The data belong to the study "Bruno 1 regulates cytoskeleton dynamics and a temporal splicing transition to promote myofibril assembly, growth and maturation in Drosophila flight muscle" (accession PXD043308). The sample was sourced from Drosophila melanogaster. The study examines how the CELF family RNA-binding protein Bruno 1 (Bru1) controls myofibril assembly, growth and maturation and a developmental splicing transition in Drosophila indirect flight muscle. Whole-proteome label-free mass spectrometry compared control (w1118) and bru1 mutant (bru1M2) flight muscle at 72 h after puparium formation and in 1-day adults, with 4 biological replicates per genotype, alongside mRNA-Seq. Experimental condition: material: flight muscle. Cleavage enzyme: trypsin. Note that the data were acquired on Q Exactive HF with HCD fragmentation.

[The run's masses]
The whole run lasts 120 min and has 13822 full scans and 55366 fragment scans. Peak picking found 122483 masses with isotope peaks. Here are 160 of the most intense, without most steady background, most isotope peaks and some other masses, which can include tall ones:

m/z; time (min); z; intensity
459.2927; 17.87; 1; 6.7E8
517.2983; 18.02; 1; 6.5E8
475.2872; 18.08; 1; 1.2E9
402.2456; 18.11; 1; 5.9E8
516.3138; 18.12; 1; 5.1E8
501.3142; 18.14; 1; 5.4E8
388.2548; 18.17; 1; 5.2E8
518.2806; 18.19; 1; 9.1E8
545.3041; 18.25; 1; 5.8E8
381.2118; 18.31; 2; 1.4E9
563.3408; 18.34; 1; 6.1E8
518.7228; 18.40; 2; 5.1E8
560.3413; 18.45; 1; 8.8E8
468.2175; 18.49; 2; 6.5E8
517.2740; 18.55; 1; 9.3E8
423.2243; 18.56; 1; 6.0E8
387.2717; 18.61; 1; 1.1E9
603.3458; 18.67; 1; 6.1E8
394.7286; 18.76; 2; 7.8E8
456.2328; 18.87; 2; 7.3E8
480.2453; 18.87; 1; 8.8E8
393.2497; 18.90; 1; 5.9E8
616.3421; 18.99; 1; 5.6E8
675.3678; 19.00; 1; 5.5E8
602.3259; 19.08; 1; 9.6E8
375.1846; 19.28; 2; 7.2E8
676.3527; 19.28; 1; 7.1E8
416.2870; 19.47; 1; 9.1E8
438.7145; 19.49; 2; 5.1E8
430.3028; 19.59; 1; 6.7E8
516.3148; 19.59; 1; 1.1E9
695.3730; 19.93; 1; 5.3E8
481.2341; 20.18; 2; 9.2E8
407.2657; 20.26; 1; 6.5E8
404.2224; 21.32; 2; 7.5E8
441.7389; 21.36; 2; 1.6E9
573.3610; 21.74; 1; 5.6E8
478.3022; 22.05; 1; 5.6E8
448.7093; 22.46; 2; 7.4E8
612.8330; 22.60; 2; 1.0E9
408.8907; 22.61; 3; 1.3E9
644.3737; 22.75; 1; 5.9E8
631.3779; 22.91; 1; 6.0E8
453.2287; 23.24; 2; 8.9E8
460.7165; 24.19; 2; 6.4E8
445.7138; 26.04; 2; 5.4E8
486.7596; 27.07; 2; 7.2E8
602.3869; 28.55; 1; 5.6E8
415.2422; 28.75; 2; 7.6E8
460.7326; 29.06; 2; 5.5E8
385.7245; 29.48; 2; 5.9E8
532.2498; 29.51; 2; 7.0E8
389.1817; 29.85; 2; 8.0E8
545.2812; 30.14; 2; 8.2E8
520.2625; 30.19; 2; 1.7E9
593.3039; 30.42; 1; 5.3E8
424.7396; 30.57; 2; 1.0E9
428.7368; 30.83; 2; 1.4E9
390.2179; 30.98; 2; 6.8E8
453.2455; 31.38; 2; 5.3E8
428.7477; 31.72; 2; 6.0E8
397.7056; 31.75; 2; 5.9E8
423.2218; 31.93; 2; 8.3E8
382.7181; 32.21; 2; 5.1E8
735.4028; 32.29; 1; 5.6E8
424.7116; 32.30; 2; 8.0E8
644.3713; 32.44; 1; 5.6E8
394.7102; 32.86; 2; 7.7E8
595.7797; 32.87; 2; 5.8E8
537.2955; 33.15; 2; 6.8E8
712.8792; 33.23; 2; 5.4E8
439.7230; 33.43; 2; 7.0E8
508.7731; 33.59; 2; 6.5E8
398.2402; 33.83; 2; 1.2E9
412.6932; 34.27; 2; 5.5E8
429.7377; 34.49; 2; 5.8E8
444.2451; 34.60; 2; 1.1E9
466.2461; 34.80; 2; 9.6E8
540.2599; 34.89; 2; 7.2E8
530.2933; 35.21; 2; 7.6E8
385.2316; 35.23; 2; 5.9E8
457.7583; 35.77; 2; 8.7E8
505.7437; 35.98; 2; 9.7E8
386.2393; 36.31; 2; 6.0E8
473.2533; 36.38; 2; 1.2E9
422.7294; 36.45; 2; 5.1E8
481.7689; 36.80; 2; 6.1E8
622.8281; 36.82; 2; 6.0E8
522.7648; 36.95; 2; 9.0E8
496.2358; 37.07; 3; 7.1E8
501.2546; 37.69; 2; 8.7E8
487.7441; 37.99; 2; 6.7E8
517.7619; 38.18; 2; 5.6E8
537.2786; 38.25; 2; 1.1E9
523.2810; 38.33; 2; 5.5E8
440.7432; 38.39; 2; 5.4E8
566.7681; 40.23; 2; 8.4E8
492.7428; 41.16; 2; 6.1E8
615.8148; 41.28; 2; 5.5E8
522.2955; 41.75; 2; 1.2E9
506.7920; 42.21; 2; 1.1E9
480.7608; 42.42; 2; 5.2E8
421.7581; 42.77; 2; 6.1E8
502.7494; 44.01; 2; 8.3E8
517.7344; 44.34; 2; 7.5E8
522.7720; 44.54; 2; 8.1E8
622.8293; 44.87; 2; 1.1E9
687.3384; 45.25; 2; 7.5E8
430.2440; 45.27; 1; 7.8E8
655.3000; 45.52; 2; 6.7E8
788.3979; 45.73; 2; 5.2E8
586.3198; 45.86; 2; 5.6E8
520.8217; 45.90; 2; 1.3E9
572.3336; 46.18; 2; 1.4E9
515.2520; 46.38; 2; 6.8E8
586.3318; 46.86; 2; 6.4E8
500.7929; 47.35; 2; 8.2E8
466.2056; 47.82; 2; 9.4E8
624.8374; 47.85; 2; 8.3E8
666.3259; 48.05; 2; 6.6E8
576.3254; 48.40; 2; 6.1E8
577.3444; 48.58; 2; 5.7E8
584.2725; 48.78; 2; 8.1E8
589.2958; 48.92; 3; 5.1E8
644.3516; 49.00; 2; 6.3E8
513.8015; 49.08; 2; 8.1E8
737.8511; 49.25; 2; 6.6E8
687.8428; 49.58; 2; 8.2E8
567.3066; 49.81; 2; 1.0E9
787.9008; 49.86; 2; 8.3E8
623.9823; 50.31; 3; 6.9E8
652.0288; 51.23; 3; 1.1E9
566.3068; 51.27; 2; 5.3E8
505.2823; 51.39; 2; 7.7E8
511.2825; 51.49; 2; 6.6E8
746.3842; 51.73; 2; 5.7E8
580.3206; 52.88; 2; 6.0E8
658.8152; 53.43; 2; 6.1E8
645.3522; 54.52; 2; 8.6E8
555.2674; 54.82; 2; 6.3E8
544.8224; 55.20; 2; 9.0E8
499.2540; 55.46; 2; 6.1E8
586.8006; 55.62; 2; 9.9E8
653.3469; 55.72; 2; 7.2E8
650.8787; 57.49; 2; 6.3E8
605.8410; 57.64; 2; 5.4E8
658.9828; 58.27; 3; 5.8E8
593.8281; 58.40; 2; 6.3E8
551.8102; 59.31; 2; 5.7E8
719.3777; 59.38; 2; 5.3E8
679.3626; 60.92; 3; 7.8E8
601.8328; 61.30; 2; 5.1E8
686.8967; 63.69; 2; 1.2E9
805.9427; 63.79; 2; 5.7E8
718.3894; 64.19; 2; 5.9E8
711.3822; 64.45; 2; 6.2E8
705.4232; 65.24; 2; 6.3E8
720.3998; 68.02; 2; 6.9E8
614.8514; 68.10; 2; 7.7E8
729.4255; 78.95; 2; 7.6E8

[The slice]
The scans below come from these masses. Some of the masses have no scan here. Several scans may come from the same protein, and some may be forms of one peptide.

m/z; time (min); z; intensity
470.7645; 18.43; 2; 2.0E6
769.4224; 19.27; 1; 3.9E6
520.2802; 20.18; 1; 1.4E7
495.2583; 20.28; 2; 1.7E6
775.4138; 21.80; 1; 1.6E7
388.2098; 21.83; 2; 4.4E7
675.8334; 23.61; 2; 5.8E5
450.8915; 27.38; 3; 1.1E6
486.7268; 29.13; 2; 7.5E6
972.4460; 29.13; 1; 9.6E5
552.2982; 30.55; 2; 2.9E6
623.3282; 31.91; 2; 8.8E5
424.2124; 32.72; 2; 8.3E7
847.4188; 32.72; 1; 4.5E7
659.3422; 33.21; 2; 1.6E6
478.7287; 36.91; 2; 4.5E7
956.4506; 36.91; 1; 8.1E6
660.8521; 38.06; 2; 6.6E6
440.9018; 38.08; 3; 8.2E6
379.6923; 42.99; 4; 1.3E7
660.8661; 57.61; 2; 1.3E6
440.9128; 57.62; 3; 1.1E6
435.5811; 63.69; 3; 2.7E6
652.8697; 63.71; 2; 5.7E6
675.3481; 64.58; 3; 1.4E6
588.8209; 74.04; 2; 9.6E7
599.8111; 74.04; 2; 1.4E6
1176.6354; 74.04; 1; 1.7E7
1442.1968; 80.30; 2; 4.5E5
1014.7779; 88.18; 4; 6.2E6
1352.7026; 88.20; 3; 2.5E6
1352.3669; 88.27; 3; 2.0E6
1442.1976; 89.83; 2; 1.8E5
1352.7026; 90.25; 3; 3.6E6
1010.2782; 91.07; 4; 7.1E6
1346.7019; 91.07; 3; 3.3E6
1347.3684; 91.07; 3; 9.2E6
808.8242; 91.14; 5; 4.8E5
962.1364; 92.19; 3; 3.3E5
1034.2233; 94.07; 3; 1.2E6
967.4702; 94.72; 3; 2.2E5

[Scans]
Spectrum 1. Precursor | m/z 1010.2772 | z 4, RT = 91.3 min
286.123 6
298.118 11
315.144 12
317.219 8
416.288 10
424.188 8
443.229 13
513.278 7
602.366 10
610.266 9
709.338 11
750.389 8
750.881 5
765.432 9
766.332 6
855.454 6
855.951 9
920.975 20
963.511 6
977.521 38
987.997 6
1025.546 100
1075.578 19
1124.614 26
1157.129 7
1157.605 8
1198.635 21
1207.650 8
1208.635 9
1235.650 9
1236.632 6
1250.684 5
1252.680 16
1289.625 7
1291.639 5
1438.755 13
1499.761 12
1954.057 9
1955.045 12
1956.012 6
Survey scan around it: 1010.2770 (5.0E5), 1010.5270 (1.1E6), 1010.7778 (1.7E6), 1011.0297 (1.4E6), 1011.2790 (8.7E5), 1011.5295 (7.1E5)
Leading candidate: ATMLESAPHLTHPLPIMLPVYTWWQVPYYWVGIK [90%]
Protein: Glycerol-3-phosphate dehydrogenase (Gpo1, Q7K569)
Explained peaks: b3-H2O at 286.123, int WQ at 315.144, y3 at 317.219, y4 at 416.288, int PYY at 424.188, y8++ at 513.278, y5 at 602.366, int PYYW at 610.266, int PYYWV at 709.338, b14++ at 750.389, y6 at 765.432, b16++ at 855.454, b16++ M+1 at 855.951, b17++ at 920.975, b18++ at 977.521, y8 at 1025.546, b20++ at 1075.578, y9 at 1124.614, b21++ at 1157.129, b22-H2O++ at 1198.635, b22++ at 1207.650, y10-NH3 at 1235.650, y10 at 1252.680, b12 at 1289.625, y11 at 1438.755, b14 at 1499.761, b18 at 1954.057, b18 M+1 at 1955.045

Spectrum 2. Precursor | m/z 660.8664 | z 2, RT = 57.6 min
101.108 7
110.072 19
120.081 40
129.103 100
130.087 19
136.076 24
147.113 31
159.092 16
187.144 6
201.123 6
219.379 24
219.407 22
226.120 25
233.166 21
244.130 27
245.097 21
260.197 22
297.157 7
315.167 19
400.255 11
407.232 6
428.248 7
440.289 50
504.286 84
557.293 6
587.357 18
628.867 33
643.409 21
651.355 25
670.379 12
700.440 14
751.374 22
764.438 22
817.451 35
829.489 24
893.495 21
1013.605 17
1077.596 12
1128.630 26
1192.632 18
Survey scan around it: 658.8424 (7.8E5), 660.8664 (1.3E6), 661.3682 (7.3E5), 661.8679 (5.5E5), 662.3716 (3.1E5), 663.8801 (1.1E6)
Leading candidate: KDALELFPM[Oxidation]LK [99%]
Protein: Glycerol-3-phosphate dehydrogenase (Gpo1, Q7K569)
Explained peaks: a1 at 101.108, immonium F at 120.081, y1-H2O at 129.103, y1-NH3 at 130.087, y1 at 147.113, b2-H2O at 226.120, b2 at 244.130, int PM[Oxidation] at 245.097, y2 at 260.197, b3-H2O at 297.157, b3 at 315.167, a4 at 400.255, y3 at 407.232, b4 at 428.248, y4-CH4SO at 440.289, y4 at 504.286, b5 at 557.293, y5-CH4SO at 587.357, precursor-CH4SO++ at 628.867, y5 at 651.355, b6 at 670.379, y6-CH4SO at 700.440, y6 at 764.438, b7 at 817.451, y7-CH4SO at 829.489, y9-CH4SO at 1013.605, y9 at 1077.596, y10-CH4SO at 1128.630, y10 at 1192.632

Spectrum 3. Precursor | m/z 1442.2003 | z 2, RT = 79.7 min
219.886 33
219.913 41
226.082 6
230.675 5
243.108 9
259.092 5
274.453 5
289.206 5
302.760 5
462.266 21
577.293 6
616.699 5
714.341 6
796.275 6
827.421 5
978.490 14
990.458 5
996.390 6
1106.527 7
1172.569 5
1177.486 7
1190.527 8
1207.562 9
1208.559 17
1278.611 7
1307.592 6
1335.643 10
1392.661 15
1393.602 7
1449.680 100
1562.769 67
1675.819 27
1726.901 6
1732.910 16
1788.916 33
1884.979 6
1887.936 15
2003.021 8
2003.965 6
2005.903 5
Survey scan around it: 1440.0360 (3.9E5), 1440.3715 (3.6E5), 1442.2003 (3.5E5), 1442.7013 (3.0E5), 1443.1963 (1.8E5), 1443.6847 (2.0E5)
Leading candidate: SLMSGEEFDVLIIGGGATGAGC[Carbamidomethyl]ALDSVTR [90%]
Protein: Glycerol-3-phosphate dehydrogenase (Gpo1, Q7K569)
Explained peaks: int GGGA at 243.108, int EE at 259.092, y4 at 462.266, y5 at 577.293, b9 at 996.390, y11 at 1106.527, b11-H2O at 1190.527, y12 at 1207.562, b11 at 1208.559, y13 at 1278.611, y14 at 1335.643, y15 at 1392.661, y16 at 1449.680, y17 at 1562.769, y18 at 1675.819, y19 at 1788.916, b20-H2O at 1887.936, y21 at 2003.021

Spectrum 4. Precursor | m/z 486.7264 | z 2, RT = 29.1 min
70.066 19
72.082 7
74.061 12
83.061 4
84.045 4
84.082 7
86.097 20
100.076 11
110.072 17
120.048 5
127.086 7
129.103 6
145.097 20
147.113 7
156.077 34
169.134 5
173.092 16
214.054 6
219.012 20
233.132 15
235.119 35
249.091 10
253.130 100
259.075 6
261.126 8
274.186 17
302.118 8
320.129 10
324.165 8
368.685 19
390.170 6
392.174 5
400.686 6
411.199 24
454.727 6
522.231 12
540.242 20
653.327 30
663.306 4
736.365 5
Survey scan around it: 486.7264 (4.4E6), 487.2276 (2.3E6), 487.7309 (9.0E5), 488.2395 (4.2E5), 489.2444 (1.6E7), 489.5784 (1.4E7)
Leading candidate: ATM[Oxidation]LESAPH [99%]
Protein: Glycerol-3-phosphate dehydrogenase (Gpo1, Q7K569)
Explained peaks: immonium P at 70.066, immonium T at 74.061, immonium E-H2O at 84.045, immonium L/I at 86.097, immonium H at 110.072, a2 at 145.097, y1 at 156.077, b2 at 173.092, int M[Oxidation]L-CO at 233.132, y2-H2O at 235.119, int TM[Oxidation] at 249.091, y2 at 253.130, int M[Oxidation]L at 261.126, b3-H2O at 302.118, b3 at 320.129, y3 at 324.165, y7-CH4SO++ at 368.685, int M[Oxidation]LE at 390.170, y7++ at 400.686, y4 at 411.199, precursor-CH4SO++ at 454.727, y5-H2O at 522.231, y5 at 540.242, y6 at 653.327, y7-CH4SO at 736.365

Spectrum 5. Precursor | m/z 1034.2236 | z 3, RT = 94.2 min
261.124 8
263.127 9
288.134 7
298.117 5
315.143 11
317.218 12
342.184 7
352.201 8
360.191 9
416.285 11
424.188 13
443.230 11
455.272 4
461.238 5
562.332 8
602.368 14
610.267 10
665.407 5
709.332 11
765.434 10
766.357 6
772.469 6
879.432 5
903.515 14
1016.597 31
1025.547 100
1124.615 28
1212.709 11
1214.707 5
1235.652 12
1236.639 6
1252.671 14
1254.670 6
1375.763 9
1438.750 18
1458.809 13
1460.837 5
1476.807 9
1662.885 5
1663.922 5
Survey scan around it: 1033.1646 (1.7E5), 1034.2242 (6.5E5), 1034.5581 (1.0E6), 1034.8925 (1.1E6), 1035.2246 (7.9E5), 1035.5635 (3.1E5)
Against scan 1, this peptide measures about 937.43 Da lighter. The peaks in common include scan 1's y3, y4, y5, y6, y8, y9, y10 and y11. Moved by the same mass: scan 1's b12 to 352.201 (b3 here), b14 to 562.332 (b5 here).
Leading candidate: LTHPLPIMLPVYTWWQVPYYWVGIK [99%]
Protein: Glycerol-3-phosphate dehydrogenase (Gpo1, Q7K569)
Explained peaks: int PY at 261.124, int TW at 288.134, int WQ at 315.143, y3 at 317.218, int PIM at 342.184, b3 at 352.201, int PVY at 360.191, y4 at 416.285, int PYY at 424.188, int PVYT at 461.238, b5 at 562.332, y5 at 602.368, int PYYW at 610.267, int PLPIML at 665.407, int PYYWV at 709.332, y6 at 765.434, int PYYWVG at 766.357, b7 at 772.469, b8 at 903.515, b9 at 1016.597, y8 at 1025.547, y9 at 1124.615, b11 at 1212.709, y10-NH3 at 1235.652, y10 at 1252.671, b12 at 1375.763, y11 at 1438.750, b13-H2O at 1458.809, b13 at 1476.807, b14 at 1662.885

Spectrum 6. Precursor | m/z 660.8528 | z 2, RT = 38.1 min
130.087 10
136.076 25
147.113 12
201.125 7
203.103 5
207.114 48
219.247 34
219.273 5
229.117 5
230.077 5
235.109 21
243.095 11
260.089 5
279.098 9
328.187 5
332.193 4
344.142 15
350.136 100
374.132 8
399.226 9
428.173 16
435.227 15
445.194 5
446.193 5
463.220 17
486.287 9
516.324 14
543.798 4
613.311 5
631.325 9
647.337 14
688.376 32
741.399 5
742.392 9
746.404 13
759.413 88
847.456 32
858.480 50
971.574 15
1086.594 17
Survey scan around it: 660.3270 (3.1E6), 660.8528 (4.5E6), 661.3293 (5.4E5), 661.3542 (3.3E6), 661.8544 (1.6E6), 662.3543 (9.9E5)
Leading candidate: AYDLVAGDRNVK [99%]
Protein: Glycerol-3-phosphate dehydrogenase (Gpo1, Q7K569)
Explained peaks: y1-NH3 at 130.087, immonium Y at 136.076, y1 at 147.113, int DL-CO at 201.125, a2 at 207.114, int DL at 229.117, b2 at 235.109, int YD at 279.098, int DLV at 328.187, b3 at 350.136, int DLVA at 399.226, a4 at 435.227, b4 at 463.220, y9++ at 486.287, y4 at 516.324, y10++ at 543.798, y6 at 688.376, y7-H2O at 741.399, y7-NH3 at 742.392, y7 at 759.413, y8 at 858.480, y9 at 971.574, y10 at 1086.594
Probably co-isolated: SGDNVTVSVENAK/2 at m/z 660.33, with b3 at 260.089, y3 at 332.193, b4 at 374.132, y6 at 647.337, y7 at 746.404, y8 at 847.456

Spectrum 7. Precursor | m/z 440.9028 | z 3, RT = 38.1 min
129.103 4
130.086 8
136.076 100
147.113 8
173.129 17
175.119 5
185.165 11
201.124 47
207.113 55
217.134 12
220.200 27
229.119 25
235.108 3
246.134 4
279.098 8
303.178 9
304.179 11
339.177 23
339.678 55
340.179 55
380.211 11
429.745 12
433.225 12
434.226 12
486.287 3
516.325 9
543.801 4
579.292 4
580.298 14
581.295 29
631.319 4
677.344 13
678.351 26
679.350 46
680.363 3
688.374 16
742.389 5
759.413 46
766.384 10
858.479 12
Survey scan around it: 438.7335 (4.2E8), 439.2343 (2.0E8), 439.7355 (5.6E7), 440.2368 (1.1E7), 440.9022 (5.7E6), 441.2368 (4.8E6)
The same neutral mass as scan 6, at another charge and at about the same time. The peaks in common include scan 6's b2, y1, y4, y6, y7, y8, y9++ and y10++.
Leading candidate: AYDLVAGDRNVK [99%]
Protein: Glycerol-3-phosphate dehydrogenase (Gpo1, Q7K569)
Explained peaks: y1-H2O at 129.103, y1-NH3 at 130.086, immonium Y at 136.076, y1 at 147.113, a2 at 207.113, b2 at 235.108, y7++ at 380.211, y8++ at 429.745, y9++ at 486.287, y4 at 516.325, y10++ at 543.801, b11-NH3++ at 579.292, y6 at 688.374, y7-NH3 at 742.389, y7 at 759.413, y8 at 858.479

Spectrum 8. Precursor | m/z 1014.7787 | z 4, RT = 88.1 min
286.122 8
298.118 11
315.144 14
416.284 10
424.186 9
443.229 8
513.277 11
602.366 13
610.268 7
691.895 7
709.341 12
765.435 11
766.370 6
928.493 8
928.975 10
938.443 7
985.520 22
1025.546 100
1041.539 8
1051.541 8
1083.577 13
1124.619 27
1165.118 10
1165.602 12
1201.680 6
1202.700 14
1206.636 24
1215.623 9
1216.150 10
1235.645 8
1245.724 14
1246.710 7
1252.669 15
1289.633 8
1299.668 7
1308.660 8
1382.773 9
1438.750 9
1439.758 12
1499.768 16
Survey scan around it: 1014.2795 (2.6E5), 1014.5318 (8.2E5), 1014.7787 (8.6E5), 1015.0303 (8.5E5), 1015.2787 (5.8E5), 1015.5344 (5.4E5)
Leading candidate: ATMLESAPHLTHPLPIM[Oxidation]LPVYTWWQVPYYWVGIK picked at isotope +2 [98%]
Protein: Glycerol-3-phosphate dehydrogenase (Gpo1, Q7K569)
Explained peaks: b3-H2O at 286.122, int WQ at 315.144, y4 at 416.284, int PYY at 424.186, y8++ at 513.277, y5 at 602.366, int PYYW at 610.268, y6 at 765.435, y7 at 928.493, b17++ at 928.975, b9 at 938.443, b18++ at 985.520, y8 at 1025.546, b10 at 1051.541, b20++ at 1083.577, y9 at 1124.619, b21++ at 1165.118, b22-H2O++ at 1206.636, b22++ at 1215.623, y10-NH3 at 1235.645, y10 at 1252.669, b12 at 1289.633, b23-H2O++ at 1299.668, b23++ at 1308.660, y11 at 1438.750, y11 M+1 at 1439.758, b14 at 1499.768

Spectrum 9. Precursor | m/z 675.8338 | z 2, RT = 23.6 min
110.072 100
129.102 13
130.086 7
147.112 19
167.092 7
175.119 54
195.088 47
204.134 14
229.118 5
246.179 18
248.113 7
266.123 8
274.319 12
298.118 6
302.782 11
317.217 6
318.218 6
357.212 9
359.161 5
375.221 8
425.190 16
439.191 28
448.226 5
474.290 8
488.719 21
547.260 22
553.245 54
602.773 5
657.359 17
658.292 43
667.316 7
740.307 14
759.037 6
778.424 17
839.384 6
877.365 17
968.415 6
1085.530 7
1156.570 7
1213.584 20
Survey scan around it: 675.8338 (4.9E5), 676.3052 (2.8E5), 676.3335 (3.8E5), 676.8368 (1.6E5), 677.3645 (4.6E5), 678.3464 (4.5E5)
Leading candidate: HGATVC[Carbamidomethyl]NHVEVK [99%]
Protein: Glycerol-3-phosphate dehydrogenase (Gpo1, Q7K569)
Explained peaks: immonium H at 110.072, y1-H2O at 129.102, y1-NH3 at 130.086, y1 at 147.112, a2 at 167.092, b2 at 195.088, int VE at 229.118, y2 at 246.179, b3-H2O at 248.113, b3 at 266.123, y3-H2O at 357.212, y3 at 375.221, b8++ at 439.191, b5-H2O at 448.226, y4 at 474.290, b9++ at 488.719, b10++ at 553.245, b11++ at 602.773, precursor-NH3++ at 667.316, b7 at 740.307, b8 at 877.365, y9 at 1085.530, y10 at 1156.570, y11 at 1213.584

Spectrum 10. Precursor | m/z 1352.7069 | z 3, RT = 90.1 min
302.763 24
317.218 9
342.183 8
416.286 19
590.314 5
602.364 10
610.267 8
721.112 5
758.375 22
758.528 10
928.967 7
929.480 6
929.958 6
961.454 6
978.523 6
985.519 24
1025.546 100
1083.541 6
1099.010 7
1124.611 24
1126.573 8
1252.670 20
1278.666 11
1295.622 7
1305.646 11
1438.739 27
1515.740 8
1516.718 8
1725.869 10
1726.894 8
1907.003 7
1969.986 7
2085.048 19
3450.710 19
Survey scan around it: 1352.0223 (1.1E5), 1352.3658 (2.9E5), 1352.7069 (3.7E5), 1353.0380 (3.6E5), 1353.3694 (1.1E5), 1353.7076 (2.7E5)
Leading candidate: ATM[Oxidation]LESAPHLTHPLPIMLPVYTWWQVPYYWVGIK picked at isotope +2 [85%] or anything else [15%]
Protein: Glycerol-3-phosphate dehydrogenase (Gpo1, Q7K569)
Explained peaks: y3 at 317.218, int PIM at 342.183, y4 at 416.286, y5 at 602.364, int PYYW at 610.267, b14++ at 758.375, b17++ at 928.967, b18++ at 985.519, y8 at 1025.546, y9 at 1124.611, y10 at 1252.670, b12 at 1305.646, y11 at 1438.739, b14 at 1515.740, b16 at 1725.869, b29++ at 1726.894, b18 at 1969.986, y16 at 2085.048

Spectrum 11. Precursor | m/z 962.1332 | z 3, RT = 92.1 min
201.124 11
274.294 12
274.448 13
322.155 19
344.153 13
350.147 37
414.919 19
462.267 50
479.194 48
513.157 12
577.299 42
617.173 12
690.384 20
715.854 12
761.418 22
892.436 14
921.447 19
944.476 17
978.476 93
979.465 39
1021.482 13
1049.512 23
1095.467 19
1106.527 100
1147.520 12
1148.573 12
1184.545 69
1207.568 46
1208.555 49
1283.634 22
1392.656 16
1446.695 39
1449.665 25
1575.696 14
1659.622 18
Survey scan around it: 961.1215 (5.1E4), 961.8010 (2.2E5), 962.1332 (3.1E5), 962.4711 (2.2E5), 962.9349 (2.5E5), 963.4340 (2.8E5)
Leading candidate: SLMSGEEFDVLIIGGGATGAGC[Carbamidomethyl]ALDSVTR picked at isotope +1 [99%]
Protein: Glycerol-3-phosphate dehydrogenase (Gpo1, Q7K569)
Explained peaks: b2 at 201.124, y4 at 462.267, y5 at 577.299, y6 at 690.384, y7 at 761.418, y8 at 921.447, y9 at 978.476, y10 at 1049.512, b10 at 1095.467, y11 at 1106.527, y12 at 1207.568, b11 at 1208.555, y15 at 1392.656, y16 at 1449.665

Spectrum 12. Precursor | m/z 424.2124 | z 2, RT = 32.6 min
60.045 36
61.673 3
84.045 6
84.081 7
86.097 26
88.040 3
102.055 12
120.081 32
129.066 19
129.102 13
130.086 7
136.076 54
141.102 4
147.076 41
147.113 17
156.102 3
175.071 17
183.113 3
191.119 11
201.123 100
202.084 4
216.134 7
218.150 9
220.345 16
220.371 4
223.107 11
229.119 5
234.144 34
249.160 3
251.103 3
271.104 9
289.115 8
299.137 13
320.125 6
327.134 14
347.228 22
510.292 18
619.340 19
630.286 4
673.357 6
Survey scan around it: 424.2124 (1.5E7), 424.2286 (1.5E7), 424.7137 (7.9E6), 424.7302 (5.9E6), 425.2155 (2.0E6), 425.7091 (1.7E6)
Leading candidate: SSYYLSK [99%]
Protein: Glycerol-3-phosphate dehydrogenase (Gpo1, Q7K569)
Explained peaks: a1 at 60.045, immonium K-NH3 at 84.081, immonium L/I at 86.097, y1-H2O at 129.102, y1-NH3 at 130.086, immonium Y at 136.076, a2 at 147.076, y1 at 147.113, b2 at 175.071, int LS-H2O at 183.113, int LS at 201.123, y2-H2O at 216.134, int SY-CO at 223.107, y2 at 234.144, int SY at 251.103, int YY-CO at 299.137, b3-H2O at 320.125, int YY at 327.134, y3 at 347.228, y4 at 510.292, y5 at 673.357

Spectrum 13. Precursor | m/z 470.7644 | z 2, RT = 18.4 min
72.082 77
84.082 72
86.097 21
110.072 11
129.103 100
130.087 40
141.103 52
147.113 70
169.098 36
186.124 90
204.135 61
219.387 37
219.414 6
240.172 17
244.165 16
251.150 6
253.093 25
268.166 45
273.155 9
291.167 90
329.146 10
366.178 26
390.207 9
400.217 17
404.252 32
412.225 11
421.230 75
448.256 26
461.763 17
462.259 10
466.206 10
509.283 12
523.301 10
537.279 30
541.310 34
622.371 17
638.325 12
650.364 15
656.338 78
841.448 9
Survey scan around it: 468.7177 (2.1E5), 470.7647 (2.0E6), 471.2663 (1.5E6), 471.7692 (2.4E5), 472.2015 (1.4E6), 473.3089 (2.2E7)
Leading candidate: VK[Carbamidomethyl]DHISGK [90%]
Protein: Glycerol-3-phosphate dehydrogenase (Gpo1, Q7K569)
Explained peaks: immonium V at 72.082, immonium K-NH3 at 84.082, immonium L/I at 86.097, immonium H at 110.072, y1-H2O at 129.103, y1-NH3 at 130.087, y1 at 147.113, y2-H2O at 186.124, y2 at 204.135, int HI at 251.150, int DH at 253.093, b2-NH3 at 268.166, y3-H2O at 273.155, y3 at 291.167, int DHI at 366.178, b3 at 400.217, y4 at 404.252, y7-H2O++ at 412.225, y7++ at 421.230, precursor-H2O++ at 461.763, a4 at 509.283, y5-H2O at 523.301, b4 at 537.279, y5 at 541.310, a5 at 622.371, y6-H2O at 638.325, b5 at 650.364, y6 at 656.338, y7 at 841.448

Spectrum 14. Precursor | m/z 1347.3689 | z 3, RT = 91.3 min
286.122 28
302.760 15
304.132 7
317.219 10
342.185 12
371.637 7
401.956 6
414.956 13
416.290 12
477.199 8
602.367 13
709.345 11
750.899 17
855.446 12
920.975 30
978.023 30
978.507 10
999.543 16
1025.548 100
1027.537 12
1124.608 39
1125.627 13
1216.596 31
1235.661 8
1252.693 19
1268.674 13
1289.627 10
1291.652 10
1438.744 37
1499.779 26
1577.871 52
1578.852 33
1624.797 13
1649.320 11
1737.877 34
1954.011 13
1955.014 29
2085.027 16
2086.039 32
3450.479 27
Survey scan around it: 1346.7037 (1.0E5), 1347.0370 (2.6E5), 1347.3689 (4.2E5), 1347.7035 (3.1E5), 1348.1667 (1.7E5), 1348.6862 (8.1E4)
Leading candidate: ATMLESAPHLTHPLPIMLPVYTWWQVPYYWVGIK picked at isotope +2 [90%]
Protein: Glycerol-3-phosphate dehydrogenase (Gpo1, Q7K569)
Explained peaks: b3-H2O at 286.122, b3 at 304.132, y3 at 317.219, int PIM at 342.185, y4 at 416.290, y5 at 602.367, b16++ at 855.446, b17++ at 920.975, y8 at 1025.548, y9 at 1124.608, y10-NH3 at 1235.661, y10 at 1252.693, b12 at 1289.627, b23-H2O++ at 1291.652, y11 at 1438.744, b14 at 1499.779, b18 at 1954.011, b18 M+1 at 1955.014, y16 at 2085.027, y16 M+1 at 2086.039

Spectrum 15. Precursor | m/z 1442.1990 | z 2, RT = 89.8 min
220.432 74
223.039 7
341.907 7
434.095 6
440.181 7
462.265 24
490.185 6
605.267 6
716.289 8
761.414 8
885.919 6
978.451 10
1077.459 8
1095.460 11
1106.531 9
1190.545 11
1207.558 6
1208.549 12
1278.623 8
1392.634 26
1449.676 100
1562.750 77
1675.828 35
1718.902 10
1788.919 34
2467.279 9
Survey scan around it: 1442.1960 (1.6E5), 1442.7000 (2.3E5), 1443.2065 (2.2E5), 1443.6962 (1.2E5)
The same precursor as scan 3, but 10 min later. Shared peaks include scan 3's y11, y12, y13, y15, y16, y17, y18 and y19.
Leading candidate: SLMSGEEFDVLIIGGGATGAGC[Carbamidomethyl]ALDSVTR [90%]
Protein: Glycerol-3-phosphate dehydrogenase (Gpo1, Q7K569)
Explained peaks: y4 at 462.265, b6 at 605.267, b7-H2O at 716.289, y7 at 761.414, y9 at 978.451, b10-H2O at 1077.459, b10 at 1095.460, y11 at 1106.531, b11-H2O at 1190.545, y12 at 1207.558, b11 at 1208.549, y13 at 1278.623, y15 at 1392.634, y16 at 1449.676, y17 at 1562.750, y18 at 1675.828, y19 at 1788.919

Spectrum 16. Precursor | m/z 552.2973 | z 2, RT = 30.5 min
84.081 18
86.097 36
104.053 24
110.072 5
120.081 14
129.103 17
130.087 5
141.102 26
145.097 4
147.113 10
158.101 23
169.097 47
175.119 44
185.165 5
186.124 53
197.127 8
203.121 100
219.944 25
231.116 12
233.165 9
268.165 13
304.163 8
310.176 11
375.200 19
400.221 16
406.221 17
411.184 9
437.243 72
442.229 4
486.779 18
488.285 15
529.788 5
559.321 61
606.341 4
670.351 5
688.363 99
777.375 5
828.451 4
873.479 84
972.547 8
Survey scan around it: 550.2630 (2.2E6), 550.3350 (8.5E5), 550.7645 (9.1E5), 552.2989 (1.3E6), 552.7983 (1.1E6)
Leading candidate: MVK[Carbamidomethyl]EALAER [75%] or anything else [25%]
Protein: Glycerol-3-phosphate dehydrogenase (Gpo1, Q7K569), if the peptide is right
Explained peaks: immonium L/I at 86.097, immonium M at 104.053, y1 at 175.119, a2 at 203.121, b2 at 231.116, y2 at 304.163, y3 at 375.200, y7++ at 437.243, y8++ at 486.779, y4 at 488.285, y5 at 559.321, y6-H2O at 670.351, y6 at 688.363, y7 at 873.479, y8 at 972.547

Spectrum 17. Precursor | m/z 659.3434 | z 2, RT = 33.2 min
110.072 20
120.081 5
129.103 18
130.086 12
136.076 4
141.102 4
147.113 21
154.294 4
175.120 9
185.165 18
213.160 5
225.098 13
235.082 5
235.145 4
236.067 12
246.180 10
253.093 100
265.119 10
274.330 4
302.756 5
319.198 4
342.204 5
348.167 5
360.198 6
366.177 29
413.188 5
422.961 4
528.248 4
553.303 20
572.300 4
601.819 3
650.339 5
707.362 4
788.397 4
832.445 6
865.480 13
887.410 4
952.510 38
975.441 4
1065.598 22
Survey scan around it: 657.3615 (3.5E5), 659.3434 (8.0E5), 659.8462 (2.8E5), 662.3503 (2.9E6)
Leading candidate: DHISGK[Carbamidomethyl]EFTVK [60%] or DHISGKE[Carbamidomethyl]FTVK [10%] or anything else [30%]
Protein: Glycerol-3-phosphate dehydrogenase (Gpo1, Q7K569), if the peptide is right
Explained peaks, taking the likeliest candidate: immonium H at 110.072, immonium F at 120.081, y1-H2O at 129.103, y1-NH3 at 130.086, y1 at 147.113, a2 at 225.098, b2-H2O at 235.082, y2 at 246.180, b2 at 253.093, b3-H2O at 348.167, b3 at 366.177, b9-NH3++ at 528.248, precursor-H2O++ at 650.339, y7 at 865.480, y8 at 952.510, y9 at 1065.598

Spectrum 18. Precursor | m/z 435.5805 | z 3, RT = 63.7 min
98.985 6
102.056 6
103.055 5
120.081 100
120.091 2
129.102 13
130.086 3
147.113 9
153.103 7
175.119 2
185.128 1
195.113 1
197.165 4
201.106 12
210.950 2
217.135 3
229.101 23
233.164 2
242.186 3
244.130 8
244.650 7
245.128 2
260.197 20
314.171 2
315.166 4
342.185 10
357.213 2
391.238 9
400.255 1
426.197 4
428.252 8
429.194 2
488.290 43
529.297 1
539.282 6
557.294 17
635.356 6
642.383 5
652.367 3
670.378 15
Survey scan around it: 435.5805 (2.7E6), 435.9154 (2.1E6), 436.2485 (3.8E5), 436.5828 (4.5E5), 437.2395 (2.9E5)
Against scan 2, the neutral mass is about 16.00 Da lighter. Shared peaks include that scan's b2, b3, b4, b5, b6, y1 and y2. Shifted by that mass: that scan's y3 to 391.238, y4 to 488.290, y5 to 635.356.
Leading candidate: KDALELFPMLK [99%]
Protein: Glycerol-3-phosphate dehydrogenase (Gpo1, Q7K569)
Explained peaks: immonium E at 102.056, immonium F at 120.081, y1-H2O at 129.102, y1-NH3 at 130.086, y1 at 147.113, int AL at 185.128, int PM-CO at 201.106, int FP-CO at 217.135, int PM at 229.101, y2-H2O at 242.186, b2 at 244.130, y4++ at 244.650, int FP at 245.128, y2 at 260.197, int ALE at 314.171, b3 at 315.166, int PML at 342.185, y3 at 391.238, a4 at 400.255, b4 at 428.252, y4 at 488.290, a5 at 529.297, b5-H2O at 539.282, b5 at 557.294, y5 at 635.356, a6 at 642.383, b6-H2O at 652.367, b6 at 670.378

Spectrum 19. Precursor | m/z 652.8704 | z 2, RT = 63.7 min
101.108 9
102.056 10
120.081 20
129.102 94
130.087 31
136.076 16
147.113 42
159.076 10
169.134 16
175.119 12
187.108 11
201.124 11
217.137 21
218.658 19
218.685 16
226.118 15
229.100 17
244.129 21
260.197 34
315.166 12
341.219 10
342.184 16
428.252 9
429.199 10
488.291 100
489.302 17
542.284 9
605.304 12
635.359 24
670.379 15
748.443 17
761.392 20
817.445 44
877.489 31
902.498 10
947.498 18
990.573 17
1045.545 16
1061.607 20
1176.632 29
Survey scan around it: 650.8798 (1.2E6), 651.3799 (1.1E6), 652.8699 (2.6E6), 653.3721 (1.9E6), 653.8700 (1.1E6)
The same neutral mass as scan 18, at another charge and at about the same time. The peaks in common include scan 18's b2, b3, b4, b6, y1, y2, y4 and y5.
Leading candidate: KDALELFPMLK [99%]
Protein: Glycerol-3-phosphate dehydrogenase (Gpo1, Q7K569)
Explained peaks: a1 at 101.108, immonium E at 102.056, immonium F at 120.081, y1-H2O at 129.102, y1-NH3 at 130.087, y1 at 147.113, b2-H2O at 226.118, int PM at 229.100, b2 at 244.129, y2 at 260.197, b3 at 315.166, int PML at 342.184, b4 at 428.252, int DALE at 429.199, y4 at 488.291, y5 at 635.359, b6 at 670.379, y6 at 748.443, b7 at 817.445, y7 at 877.489, y8 at 990.573, b9 at 1045.545, y9 at 1061.607, y10 at 1176.632

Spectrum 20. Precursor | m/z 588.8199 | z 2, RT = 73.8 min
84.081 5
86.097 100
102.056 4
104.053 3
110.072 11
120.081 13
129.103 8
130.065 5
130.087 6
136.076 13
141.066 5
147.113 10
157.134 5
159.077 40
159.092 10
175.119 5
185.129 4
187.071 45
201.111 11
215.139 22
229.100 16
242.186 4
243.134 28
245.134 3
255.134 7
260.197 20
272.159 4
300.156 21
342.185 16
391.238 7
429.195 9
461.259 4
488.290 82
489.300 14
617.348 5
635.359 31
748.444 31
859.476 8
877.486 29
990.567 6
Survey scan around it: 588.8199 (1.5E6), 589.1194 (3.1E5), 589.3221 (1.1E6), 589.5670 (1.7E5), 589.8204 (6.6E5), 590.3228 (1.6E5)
Compared with scan 18, this peptide measures about 128.09 Da lighter. Recurring here: scan 18's y1, y2, y3, y4 and y5. Shifted by that mass: scan 18's b3 to 187.071 (b2 here), b4 to 300.156 (b3 here), b5 to 429.195 (b4 here).
Leading candidate: DALELFPMLK [99%]
Protein: Glycerol-3-phosphate dehydrogenase (Gpo1, Q7K569)
Explained peaks: immonium K-NH3 at 84.081, immonium L/I at 86.097, immonium E at 102.056, immonium M at 104.053, immonium F at 120.081, y1-H2O at 129.103, y1-NH3 at 130.087, y1 at 147.113, int AL-CO at 157.134, a2 at 159.077, int AL at 185.129, b2 at 187.071, int LE-CO at 215.139, int PM at 229.100, y2-H2O at 242.186, int LE at 243.134, int ML at 245.134, y2 at 260.197, a3 at 272.159, b3 at 300.156, int PML at 342.185, y3 at 391.238, b4 at 429.195, y4 at 488.290, y5 at 635.359, y6 at 748.444, y7-H2O at 859.476, y7 at 877.486, y8 at 990.567

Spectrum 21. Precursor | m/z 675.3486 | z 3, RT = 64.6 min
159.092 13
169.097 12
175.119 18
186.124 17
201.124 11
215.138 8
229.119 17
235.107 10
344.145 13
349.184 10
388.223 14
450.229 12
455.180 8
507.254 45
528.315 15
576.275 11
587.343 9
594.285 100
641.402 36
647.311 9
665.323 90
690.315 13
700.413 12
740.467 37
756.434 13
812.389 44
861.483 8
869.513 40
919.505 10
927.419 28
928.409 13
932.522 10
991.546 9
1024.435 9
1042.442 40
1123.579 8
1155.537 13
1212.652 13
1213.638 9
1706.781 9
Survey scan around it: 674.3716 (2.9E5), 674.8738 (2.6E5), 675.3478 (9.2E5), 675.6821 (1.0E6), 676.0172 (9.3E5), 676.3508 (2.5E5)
Leading candidate: GLK[Carbamidomethyl]TALVELDDFASGTSSR [60%] or [Carbamidomethyl]-GLKTALVELDDFASGTSSR [10%] or anything else [30%]
Protein: Glycerol-3-phosphate dehydrogenase (Gpo1, Q7K569), if the peptide is right
Explained peaks, taking the likeliest candidate: y1 at 175.119, int VE-CO at 201.124, int VE at 229.119, int LDD at 344.145, y3 at 349.184, y4 at 450.229, y5 at 507.254, b5 at 528.315, y6-H2O at 576.275, y6 at 594.285, b6 at 641.402, y7-H2O at 647.311, y7 at 665.323, b7 at 740.467, y8 at 812.389, b8 at 869.513, y9 at 927.419, y10-H2O at 1024.435, y10 at 1042.442, y11 at 1155.537, b11 at 1212.652

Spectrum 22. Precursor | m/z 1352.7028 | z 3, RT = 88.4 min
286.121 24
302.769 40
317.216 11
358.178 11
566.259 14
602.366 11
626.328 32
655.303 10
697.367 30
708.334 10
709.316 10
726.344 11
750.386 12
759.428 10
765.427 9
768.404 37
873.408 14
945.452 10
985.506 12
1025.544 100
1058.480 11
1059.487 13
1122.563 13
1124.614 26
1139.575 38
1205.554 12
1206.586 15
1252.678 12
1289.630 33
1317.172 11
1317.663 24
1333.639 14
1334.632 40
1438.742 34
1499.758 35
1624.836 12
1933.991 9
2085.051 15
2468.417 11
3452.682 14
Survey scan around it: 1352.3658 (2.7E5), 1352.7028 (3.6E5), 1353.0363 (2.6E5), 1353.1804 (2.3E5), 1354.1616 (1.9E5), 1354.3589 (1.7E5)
Leading candidate: ATMLESAPHLTHPLPIM[Oxidation]LPVYTWWQVPYYWVGIK picked at isotope +2 [90%]
Protein: Glycerol-3-phosphate dehydrogenase (Gpo1, Q7K569)
Explained peaks: b3-H2O at 286.121, y3 at 317.216, int PIM[Oxidation] at 358.178, y5 at 602.366, b14++ at 750.386, y6 at 765.427, b18++ at 985.506, y8 at 1025.544, y9 at 1124.614, y10 at 1252.678, b12 at 1289.630, y11 at 1438.742, b14 at 1499.758, y12 at 1624.836, y16 at 2085.051, b29 at 3452.682

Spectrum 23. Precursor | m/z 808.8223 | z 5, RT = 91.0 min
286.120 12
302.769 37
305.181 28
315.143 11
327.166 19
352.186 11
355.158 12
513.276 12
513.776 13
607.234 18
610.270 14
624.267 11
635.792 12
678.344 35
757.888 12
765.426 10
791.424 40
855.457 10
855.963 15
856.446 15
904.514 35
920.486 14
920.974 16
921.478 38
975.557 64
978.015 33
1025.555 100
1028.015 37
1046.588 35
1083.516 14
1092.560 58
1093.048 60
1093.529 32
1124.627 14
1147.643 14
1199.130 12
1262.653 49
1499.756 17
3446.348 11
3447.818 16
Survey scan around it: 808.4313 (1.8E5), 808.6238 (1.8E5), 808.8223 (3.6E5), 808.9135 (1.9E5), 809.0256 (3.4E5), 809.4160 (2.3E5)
Leading candidate: ATMLESAPHLTHPLPIMLPVYTWWQVPYYWVGIK picked at isotope +2 [50%] or ATMLESAPHLTHPLPIMLPVYTWWQ[Deamidated]VPYYWVGIK picked at isotope +1 [5%] or anything else [45%]
Protein: Glycerol-3-phosphate dehydrogenase (Gpo1, Q7K569), if the peptide is right
Explained peaks, taking the likeliest candidate: b3-H2O at 286.120, y8++ at 513.276, y8++ M+1 at 513.776, y6 at 765.426, b16++ at 855.457, b16++ M+1 at 855.963, b17++ at 920.974, b17++ M+1 at 921.478, y8 at 1025.555, y9 at 1124.627, b14 at 1499.756

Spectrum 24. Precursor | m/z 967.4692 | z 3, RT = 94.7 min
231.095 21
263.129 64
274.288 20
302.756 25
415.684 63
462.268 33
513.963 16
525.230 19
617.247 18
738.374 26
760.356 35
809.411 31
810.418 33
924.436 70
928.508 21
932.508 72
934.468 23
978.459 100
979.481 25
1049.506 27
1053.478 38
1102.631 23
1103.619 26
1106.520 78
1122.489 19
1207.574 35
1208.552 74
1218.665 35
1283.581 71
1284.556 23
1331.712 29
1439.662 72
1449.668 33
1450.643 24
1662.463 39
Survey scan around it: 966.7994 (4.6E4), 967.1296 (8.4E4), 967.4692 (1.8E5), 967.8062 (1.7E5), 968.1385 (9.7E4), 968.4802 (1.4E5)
Leading candidate: SLM[Oxidation]SGEEFDVLIIGGGATGAGC[Carbamidomethyl]ALDSVTR picked at isotope +1 [60%] or anything else [40%]
Protein: Glycerol-3-phosphate dehydrogenase (Gpo1, Q7K569), if the peptide is right
Explained peaks: y4 at 462.268, y9 at 978.459, y10 at 1049.506, y11 at 1106.520, y12 at 1207.574, y16 at 1449.668

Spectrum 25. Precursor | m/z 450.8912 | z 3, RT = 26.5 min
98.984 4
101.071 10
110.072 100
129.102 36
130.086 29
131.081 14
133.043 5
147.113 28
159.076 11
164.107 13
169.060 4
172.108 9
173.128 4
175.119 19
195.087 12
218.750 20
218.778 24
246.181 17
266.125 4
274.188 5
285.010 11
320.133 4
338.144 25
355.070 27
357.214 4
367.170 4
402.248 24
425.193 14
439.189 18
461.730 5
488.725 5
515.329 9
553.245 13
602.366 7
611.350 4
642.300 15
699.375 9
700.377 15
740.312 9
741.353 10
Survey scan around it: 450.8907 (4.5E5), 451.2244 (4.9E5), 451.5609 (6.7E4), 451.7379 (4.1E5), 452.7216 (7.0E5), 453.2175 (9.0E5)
The same neutral mass as scan 9, in a different charge state, but 3 min later. Shared peaks include that scan's b2, b3, b7, b8++, b9++, b10++, y1 and y2.
Leading candidate: HGATVC[Carbamidomethyl]NHVEVK [99%]
Protein: Glycerol-3-phosphate dehydrogenase (Gpo1, Q7K569)
Explained peaks: immonium H at 110.072, y1-H2O at 129.102, y1-NH3 at 130.086, immonium C(cam) at 133.043, y1 at 147.113, b2 at 195.087, y2 at 246.181, b3 at 266.125, y3-H2O at 357.214, b4 at 367.170, b8++ at 439.189, b9++ at 488.725, b10++ at 553.245, y5 at 611.350, b7 at 740.312

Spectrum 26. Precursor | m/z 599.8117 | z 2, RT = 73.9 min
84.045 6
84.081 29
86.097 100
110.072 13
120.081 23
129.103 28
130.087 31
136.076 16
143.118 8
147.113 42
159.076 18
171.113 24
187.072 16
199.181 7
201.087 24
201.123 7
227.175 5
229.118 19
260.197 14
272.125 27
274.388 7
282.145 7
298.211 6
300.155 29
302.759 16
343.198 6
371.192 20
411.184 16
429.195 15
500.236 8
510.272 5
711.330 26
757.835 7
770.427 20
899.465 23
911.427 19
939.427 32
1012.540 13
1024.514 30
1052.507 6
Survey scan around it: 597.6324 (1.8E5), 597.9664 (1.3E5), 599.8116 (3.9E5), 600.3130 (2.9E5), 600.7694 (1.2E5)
Leading candidate: no peptide assigned

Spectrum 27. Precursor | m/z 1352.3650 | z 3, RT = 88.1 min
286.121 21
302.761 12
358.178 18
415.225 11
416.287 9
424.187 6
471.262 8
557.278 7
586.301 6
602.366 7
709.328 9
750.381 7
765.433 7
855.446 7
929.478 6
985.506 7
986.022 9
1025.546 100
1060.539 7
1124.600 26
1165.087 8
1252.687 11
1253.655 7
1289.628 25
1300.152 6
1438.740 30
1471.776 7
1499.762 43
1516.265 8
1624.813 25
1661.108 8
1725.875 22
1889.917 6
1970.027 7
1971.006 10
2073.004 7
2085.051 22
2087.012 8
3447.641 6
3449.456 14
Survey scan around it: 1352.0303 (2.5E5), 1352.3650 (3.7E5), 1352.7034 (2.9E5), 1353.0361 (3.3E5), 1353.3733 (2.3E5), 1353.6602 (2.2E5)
Leading candidate: ATMLESAPHLTHPLPIM[Oxidation]LPVYTWWQVPYYWVGIK picked at isotope +1 [90%]
Protein: Glycerol-3-phosphate dehydrogenase (Gpo1, Q7K569)
Explained peaks: b3-H2O at 286.121, int PIM[Oxidation] at 358.178, y4 at 416.287, int PYY at 424.187, int LPIM[Oxidation] at 471.262, y5 at 602.366, int PYYWV at 709.328, b14++ at 750.381, y6 at 765.433, b16++ at 855.446, b18++ at 985.506, y8 at 1025.546, y9 at 1124.600, b21++ at 1165.087, y10 at 1252.687, b12 at 1289.628, y11 at 1438.740, a14 at 1471.776, b14 at 1499.762, y12 at 1624.813, y13 at 1725.875, b18 at 1970.027, y15-NH3 at 1971.006, y16 at 2085.051

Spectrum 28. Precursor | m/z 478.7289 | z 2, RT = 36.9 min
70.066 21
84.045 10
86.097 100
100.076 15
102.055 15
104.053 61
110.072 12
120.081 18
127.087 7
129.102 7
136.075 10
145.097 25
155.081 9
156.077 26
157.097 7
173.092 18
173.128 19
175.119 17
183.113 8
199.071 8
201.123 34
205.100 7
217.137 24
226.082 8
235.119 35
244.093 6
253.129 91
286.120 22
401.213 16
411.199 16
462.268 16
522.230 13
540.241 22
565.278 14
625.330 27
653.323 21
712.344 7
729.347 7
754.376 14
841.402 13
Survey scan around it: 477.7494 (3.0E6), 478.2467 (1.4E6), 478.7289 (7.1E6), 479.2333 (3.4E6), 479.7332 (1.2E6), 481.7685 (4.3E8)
Compared with scan 4, this peptide measures about 16.00 Da lighter. The peaks in common include that scan's b2, y1, y2, y4, y5 and y6.
Leading candidate: ATMLESAPH [99%]
Protein: Glycerol-3-phosphate dehydrogenase (Gpo1, Q7K569)
Explained peaks: immonium P at 70.066, immonium E-H2O at 84.045, immonium L/I at 86.097, immonium E at 102.055, immonium M at 104.053, immonium H at 110.072, a2 at 145.097, b2-H2O at 155.081, y1 at 156.077, b2 at 173.092, y2-H2O at 235.119, y2 at 253.129, b3-H2O at 286.120, y4 at 411.199, y5-H2O at 522.230, y5 at 540.241, y6 at 653.323

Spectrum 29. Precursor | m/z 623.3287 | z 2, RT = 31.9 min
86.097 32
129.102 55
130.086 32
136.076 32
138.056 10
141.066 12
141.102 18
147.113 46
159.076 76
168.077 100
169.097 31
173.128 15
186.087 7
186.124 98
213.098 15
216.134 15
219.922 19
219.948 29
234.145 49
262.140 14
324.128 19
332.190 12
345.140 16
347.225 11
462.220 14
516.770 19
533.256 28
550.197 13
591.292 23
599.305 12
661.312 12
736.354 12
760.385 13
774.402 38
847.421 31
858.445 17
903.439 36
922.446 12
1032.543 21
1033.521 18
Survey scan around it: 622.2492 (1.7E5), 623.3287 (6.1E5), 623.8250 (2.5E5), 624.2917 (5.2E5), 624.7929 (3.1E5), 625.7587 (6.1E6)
Relative to scan 12, this peptide measures about 398.23 Da heavier. Shared peaks include scan 12's y1, y2 and y3.
Leading candidate: NVK[Carbamidomethyl]SSYYLSK [90%]
Protein: Glycerol-3-phosphate dehydrogenase (Gpo1, Q7K569)
Explained peaks: immonium L/I at 86.097, y1-H2O at 129.102, y1-NH3 at 130.086, immonium Y at 136.076, y1 at 147.113, a2 at 186.124, y2-H2O at 216.134, y2 at 234.145, y3 at 347.225, y8++ at 516.770, b6 at 736.354, y6 at 760.385, y7 at 847.421, y8 at 1032.543

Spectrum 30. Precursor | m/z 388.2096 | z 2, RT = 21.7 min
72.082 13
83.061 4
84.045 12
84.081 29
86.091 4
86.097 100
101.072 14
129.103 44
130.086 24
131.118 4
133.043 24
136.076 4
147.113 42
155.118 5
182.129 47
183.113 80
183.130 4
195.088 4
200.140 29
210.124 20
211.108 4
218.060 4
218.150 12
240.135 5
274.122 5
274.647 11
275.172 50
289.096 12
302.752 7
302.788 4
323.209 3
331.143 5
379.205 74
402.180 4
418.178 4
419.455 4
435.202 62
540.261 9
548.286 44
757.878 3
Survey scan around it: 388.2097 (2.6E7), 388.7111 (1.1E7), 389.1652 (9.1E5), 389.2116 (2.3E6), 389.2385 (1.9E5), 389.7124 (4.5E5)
Leading candidate: QVLC[Carbamidomethyl]GAK [99%]
Protein: Glycerol-3-phosphate dehydrogenase (Gpo1, Q7K569)
Explained peaks: immonium V at 72.082, immonium Q-NH3 at 84.045, immonium K-NH3 at 84.081, immonium L/I at 86.097, a1 at 101.072, y1-H2O at 129.103, y1-NH3 at 130.086, immonium C(cam) at 133.043, y1 at 147.113, a2 at 200.140, b2-H2O at 210.124, b2-NH3 at 211.108, int C[Carbamidomethyl]G at 218.060, y2 at 218.150, int LC[Carbamidomethyl] at 274.122, y5++ at 274.647, y3 at 275.172, int C[Carbamidomethyl]GA at 289.096, b3-H2O at 323.209, int LC[Carbamidomethyl]G at 331.143, precursor-H2O++ at 379.205, int LC[Carbamidomethyl]GA at 402.180, y4-NH3 at 418.178, y4 at 435.202, b5-H2O at 540.261, y5 at 548.286

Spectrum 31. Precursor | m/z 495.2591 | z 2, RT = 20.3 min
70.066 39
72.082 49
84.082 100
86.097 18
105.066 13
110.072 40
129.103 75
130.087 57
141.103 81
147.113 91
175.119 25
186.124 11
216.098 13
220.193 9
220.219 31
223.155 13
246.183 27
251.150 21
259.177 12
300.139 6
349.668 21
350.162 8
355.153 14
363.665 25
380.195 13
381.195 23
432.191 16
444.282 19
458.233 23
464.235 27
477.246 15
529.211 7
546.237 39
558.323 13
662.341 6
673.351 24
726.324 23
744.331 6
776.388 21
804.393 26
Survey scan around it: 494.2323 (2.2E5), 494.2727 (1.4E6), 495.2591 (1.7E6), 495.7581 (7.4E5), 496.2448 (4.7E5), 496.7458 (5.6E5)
Leading candidate: K[Carbamidomethyl]MDNPTVK [60%] or [Carbamidomethyl]-KMDNPTVK [25%]
Protein: Glycerol-3-phosphate dehydrogenase (Gpo1, Q7K569)
Explained peaks, taking the likeliest candidate: immonium P at 70.066, immonium V at 72.082, immonium K-NH3 at 84.082, y1-H2O at 129.103, y1-NH3 at 130.087, y1 at 147.113, y2 at 246.183, b2-NH3 at 300.139, b6-H2O++ at 363.665, b3 at 432.191, y4 at 444.282, b4-NH3 at 529.211, b4 at 546.237, y5 at 558.323, y6 at 673.351, b6-H2O at 726.324, b6 at 744.331, y7 at 804.393

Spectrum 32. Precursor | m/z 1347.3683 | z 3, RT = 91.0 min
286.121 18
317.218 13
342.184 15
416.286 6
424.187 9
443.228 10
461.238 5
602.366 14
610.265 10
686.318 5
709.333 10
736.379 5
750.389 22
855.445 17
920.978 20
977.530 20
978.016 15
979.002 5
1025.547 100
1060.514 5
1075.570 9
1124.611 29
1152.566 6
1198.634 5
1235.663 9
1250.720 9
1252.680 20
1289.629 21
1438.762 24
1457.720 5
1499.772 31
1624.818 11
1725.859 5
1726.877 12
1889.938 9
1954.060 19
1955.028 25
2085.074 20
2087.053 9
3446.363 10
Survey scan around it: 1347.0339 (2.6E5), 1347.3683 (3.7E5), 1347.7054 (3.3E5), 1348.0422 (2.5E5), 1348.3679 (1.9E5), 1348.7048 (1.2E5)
Leading candidate: ATMLESAPHLTHPLPIMLPVYTWWQVPYYWVGIK picked at isotope +2 [99%]
Protein: Glycerol-3-phosphate dehydrogenase (Gpo1, Q7K569)
Explained peaks: b3-H2O at 286.121, y3 at 317.218, int PIM at 342.184, y4 at 416.286, int PYY at 424.187, int PVYT at 461.238, y5 at 602.366, int PYYW at 610.265, b7-H2O at 686.318, int PYYWV at 709.333, b14++ at 750.389, b16++ at 855.445, b17++ at 920.978, b18++ at 977.530, y8 at 1025.547, b20++ at 1075.570, y9 at 1124.611, b11 at 1152.566, b22-H2O++ at 1198.634, y10-NH3 at 1235.663, y10 at 1252.680, b12 at 1289.629, y11 at 1438.762, b25++ at 1457.720, b14 at 1499.772, y12 at 1624.818, y13 at 1725.859, y13 M+1 at 1726.877, b32++ at 1889.938, b18 at 1954.060, y16 at 2085.074

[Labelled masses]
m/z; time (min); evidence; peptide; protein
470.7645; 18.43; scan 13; VK[Carbamidomethyl]DHISGK; Gpo1
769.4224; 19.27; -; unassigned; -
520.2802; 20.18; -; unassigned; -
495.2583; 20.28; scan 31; K[Carbamidomethyl]MDNPTVK (site uncertain); Gpo1
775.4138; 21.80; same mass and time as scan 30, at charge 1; QVLC[Carbamidomethyl]GAK; Gpo1
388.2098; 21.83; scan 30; QVLC[Carbamidomethyl]GAK; Gpo1
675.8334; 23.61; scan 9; HGATVC[Carbamidomethyl]NHVEVK; Gpo1
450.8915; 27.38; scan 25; HGATVC[Carbamidomethyl]NHVEVK; Gpo1
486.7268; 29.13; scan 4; ATM[Oxidation]LESAPH; Gpo1
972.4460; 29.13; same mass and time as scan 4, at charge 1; ATM[Oxidation]LESAPH; Gpo1
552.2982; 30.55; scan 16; MVK[Carbamidomethyl]EALAER (uncertain); Gpo1, if the peptide is right
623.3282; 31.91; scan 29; NVK[Carbamidomethyl]SSYYLSK; Gpo1
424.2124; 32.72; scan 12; SSYYLSK; Gpo1
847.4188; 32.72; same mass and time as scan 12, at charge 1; SSYYLSK; Gpo1
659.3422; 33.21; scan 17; DHISGK[Carbamidomethyl]EFTVK (uncertain); Gpo1, if the peptide is right
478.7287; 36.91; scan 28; ATMLESAPH; Gpo1
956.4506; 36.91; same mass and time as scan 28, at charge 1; ATMLESAPH; Gpo1
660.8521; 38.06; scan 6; AYDLVAGDRNVK; Gpo1
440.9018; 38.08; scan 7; AYDLVAGDRNVK; Gpo1
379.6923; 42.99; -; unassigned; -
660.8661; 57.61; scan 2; KDALELFPM[Oxidation]LK; Gpo1
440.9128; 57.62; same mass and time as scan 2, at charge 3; KDALELFPM[Oxidation]LK; Gpo1
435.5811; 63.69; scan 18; KDALELFPMLK; Gpo1
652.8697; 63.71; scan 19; KDALELFPMLK; Gpo1
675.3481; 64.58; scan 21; GLK[Carbamidomethyl]TALVELDDFASGTSSR (uncertain); Gpo1, if the peptide is right
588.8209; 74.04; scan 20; DALELFPMLK; Gpo1
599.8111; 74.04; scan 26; unassigned; -
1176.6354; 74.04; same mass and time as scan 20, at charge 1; DALELFPMLK; Gpo1
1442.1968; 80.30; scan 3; SLMSGEEFDVLIIGGGATGAGC[Carbamidomethyl]ALDSVTR; Gpo1
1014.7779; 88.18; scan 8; ATMLESAPHLTHPLPIM[Oxidation]LPVYTWWQVPYYWVGIK picked at isotope +2; Gpo1
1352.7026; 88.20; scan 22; ATMLESAPHLTHPLPIM[Oxidation]LPVYTWWQVPYYWVGIK picked at isotope +2; Gpo1
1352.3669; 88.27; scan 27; ATMLESAPHLTHPLPIM[Oxidation]LPVYTWWQVPYYWVGIK picked at isotope +1; Gpo1
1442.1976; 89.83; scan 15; SLMSGEEFDVLIIGGGATGAGC[Carbamidomethyl]ALDSVTR; Gpo1
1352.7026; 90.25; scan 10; ATM[Oxidation]LESAPHLTHPLPIMLPVYTWWQVPYYWVGIK picked at isotope +2; Gpo1
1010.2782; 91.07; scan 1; ATMLESAPHLTHPLPIMLPVYTWWQVPYYWVGIK; Gpo1
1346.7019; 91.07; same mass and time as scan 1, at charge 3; ATMLESAPHLTHPLPIMLPVYTWWQVPYYWVGIK; Gpo1
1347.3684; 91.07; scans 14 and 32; ATMLESAPHLTHPLPIMLPVYTWWQVPYYWVGIK picked at isotope +2; Gpo1
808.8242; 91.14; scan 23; ATMLESAPHLTHPLPIMLPVYTWWQVPYYWVGIK picked at isotope +2 (uncertain); Gpo1, if the peptide is right
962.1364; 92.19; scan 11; SLMSGEEFDVLIIGGGATGAGC[Carbamidomethyl]ALDSVTR picked at isotope +1; Gpo1
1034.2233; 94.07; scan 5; LTHPLPIMLPVYTWWQVPYYWVGIK; Gpo1
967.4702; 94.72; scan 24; SLM[Oxidation]SGEEFDVLIIGGGATGAGC[Carbamidomethyl]ALDSVTR picked at isotope +1 (uncertain); Gpo1, if the peptide is right

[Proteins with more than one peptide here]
- Scans 1, 2, 3, 4, 5, 6, 7, 8, 9, 10, 11, 12, 13, 14, 15, 18, 19, 20, 22, 25, 27, 28, 29, 30, 31 and 32: 13 peptides of Glycerol-3-phosphate dehydrogenase (Gpo1, Q7K569). These scans cover residues 57-85, 139-202, 233-244, 256-270 and 292-299 of its 724 residues. Scans 16, 17, 21, 23 and 24 may belong here too.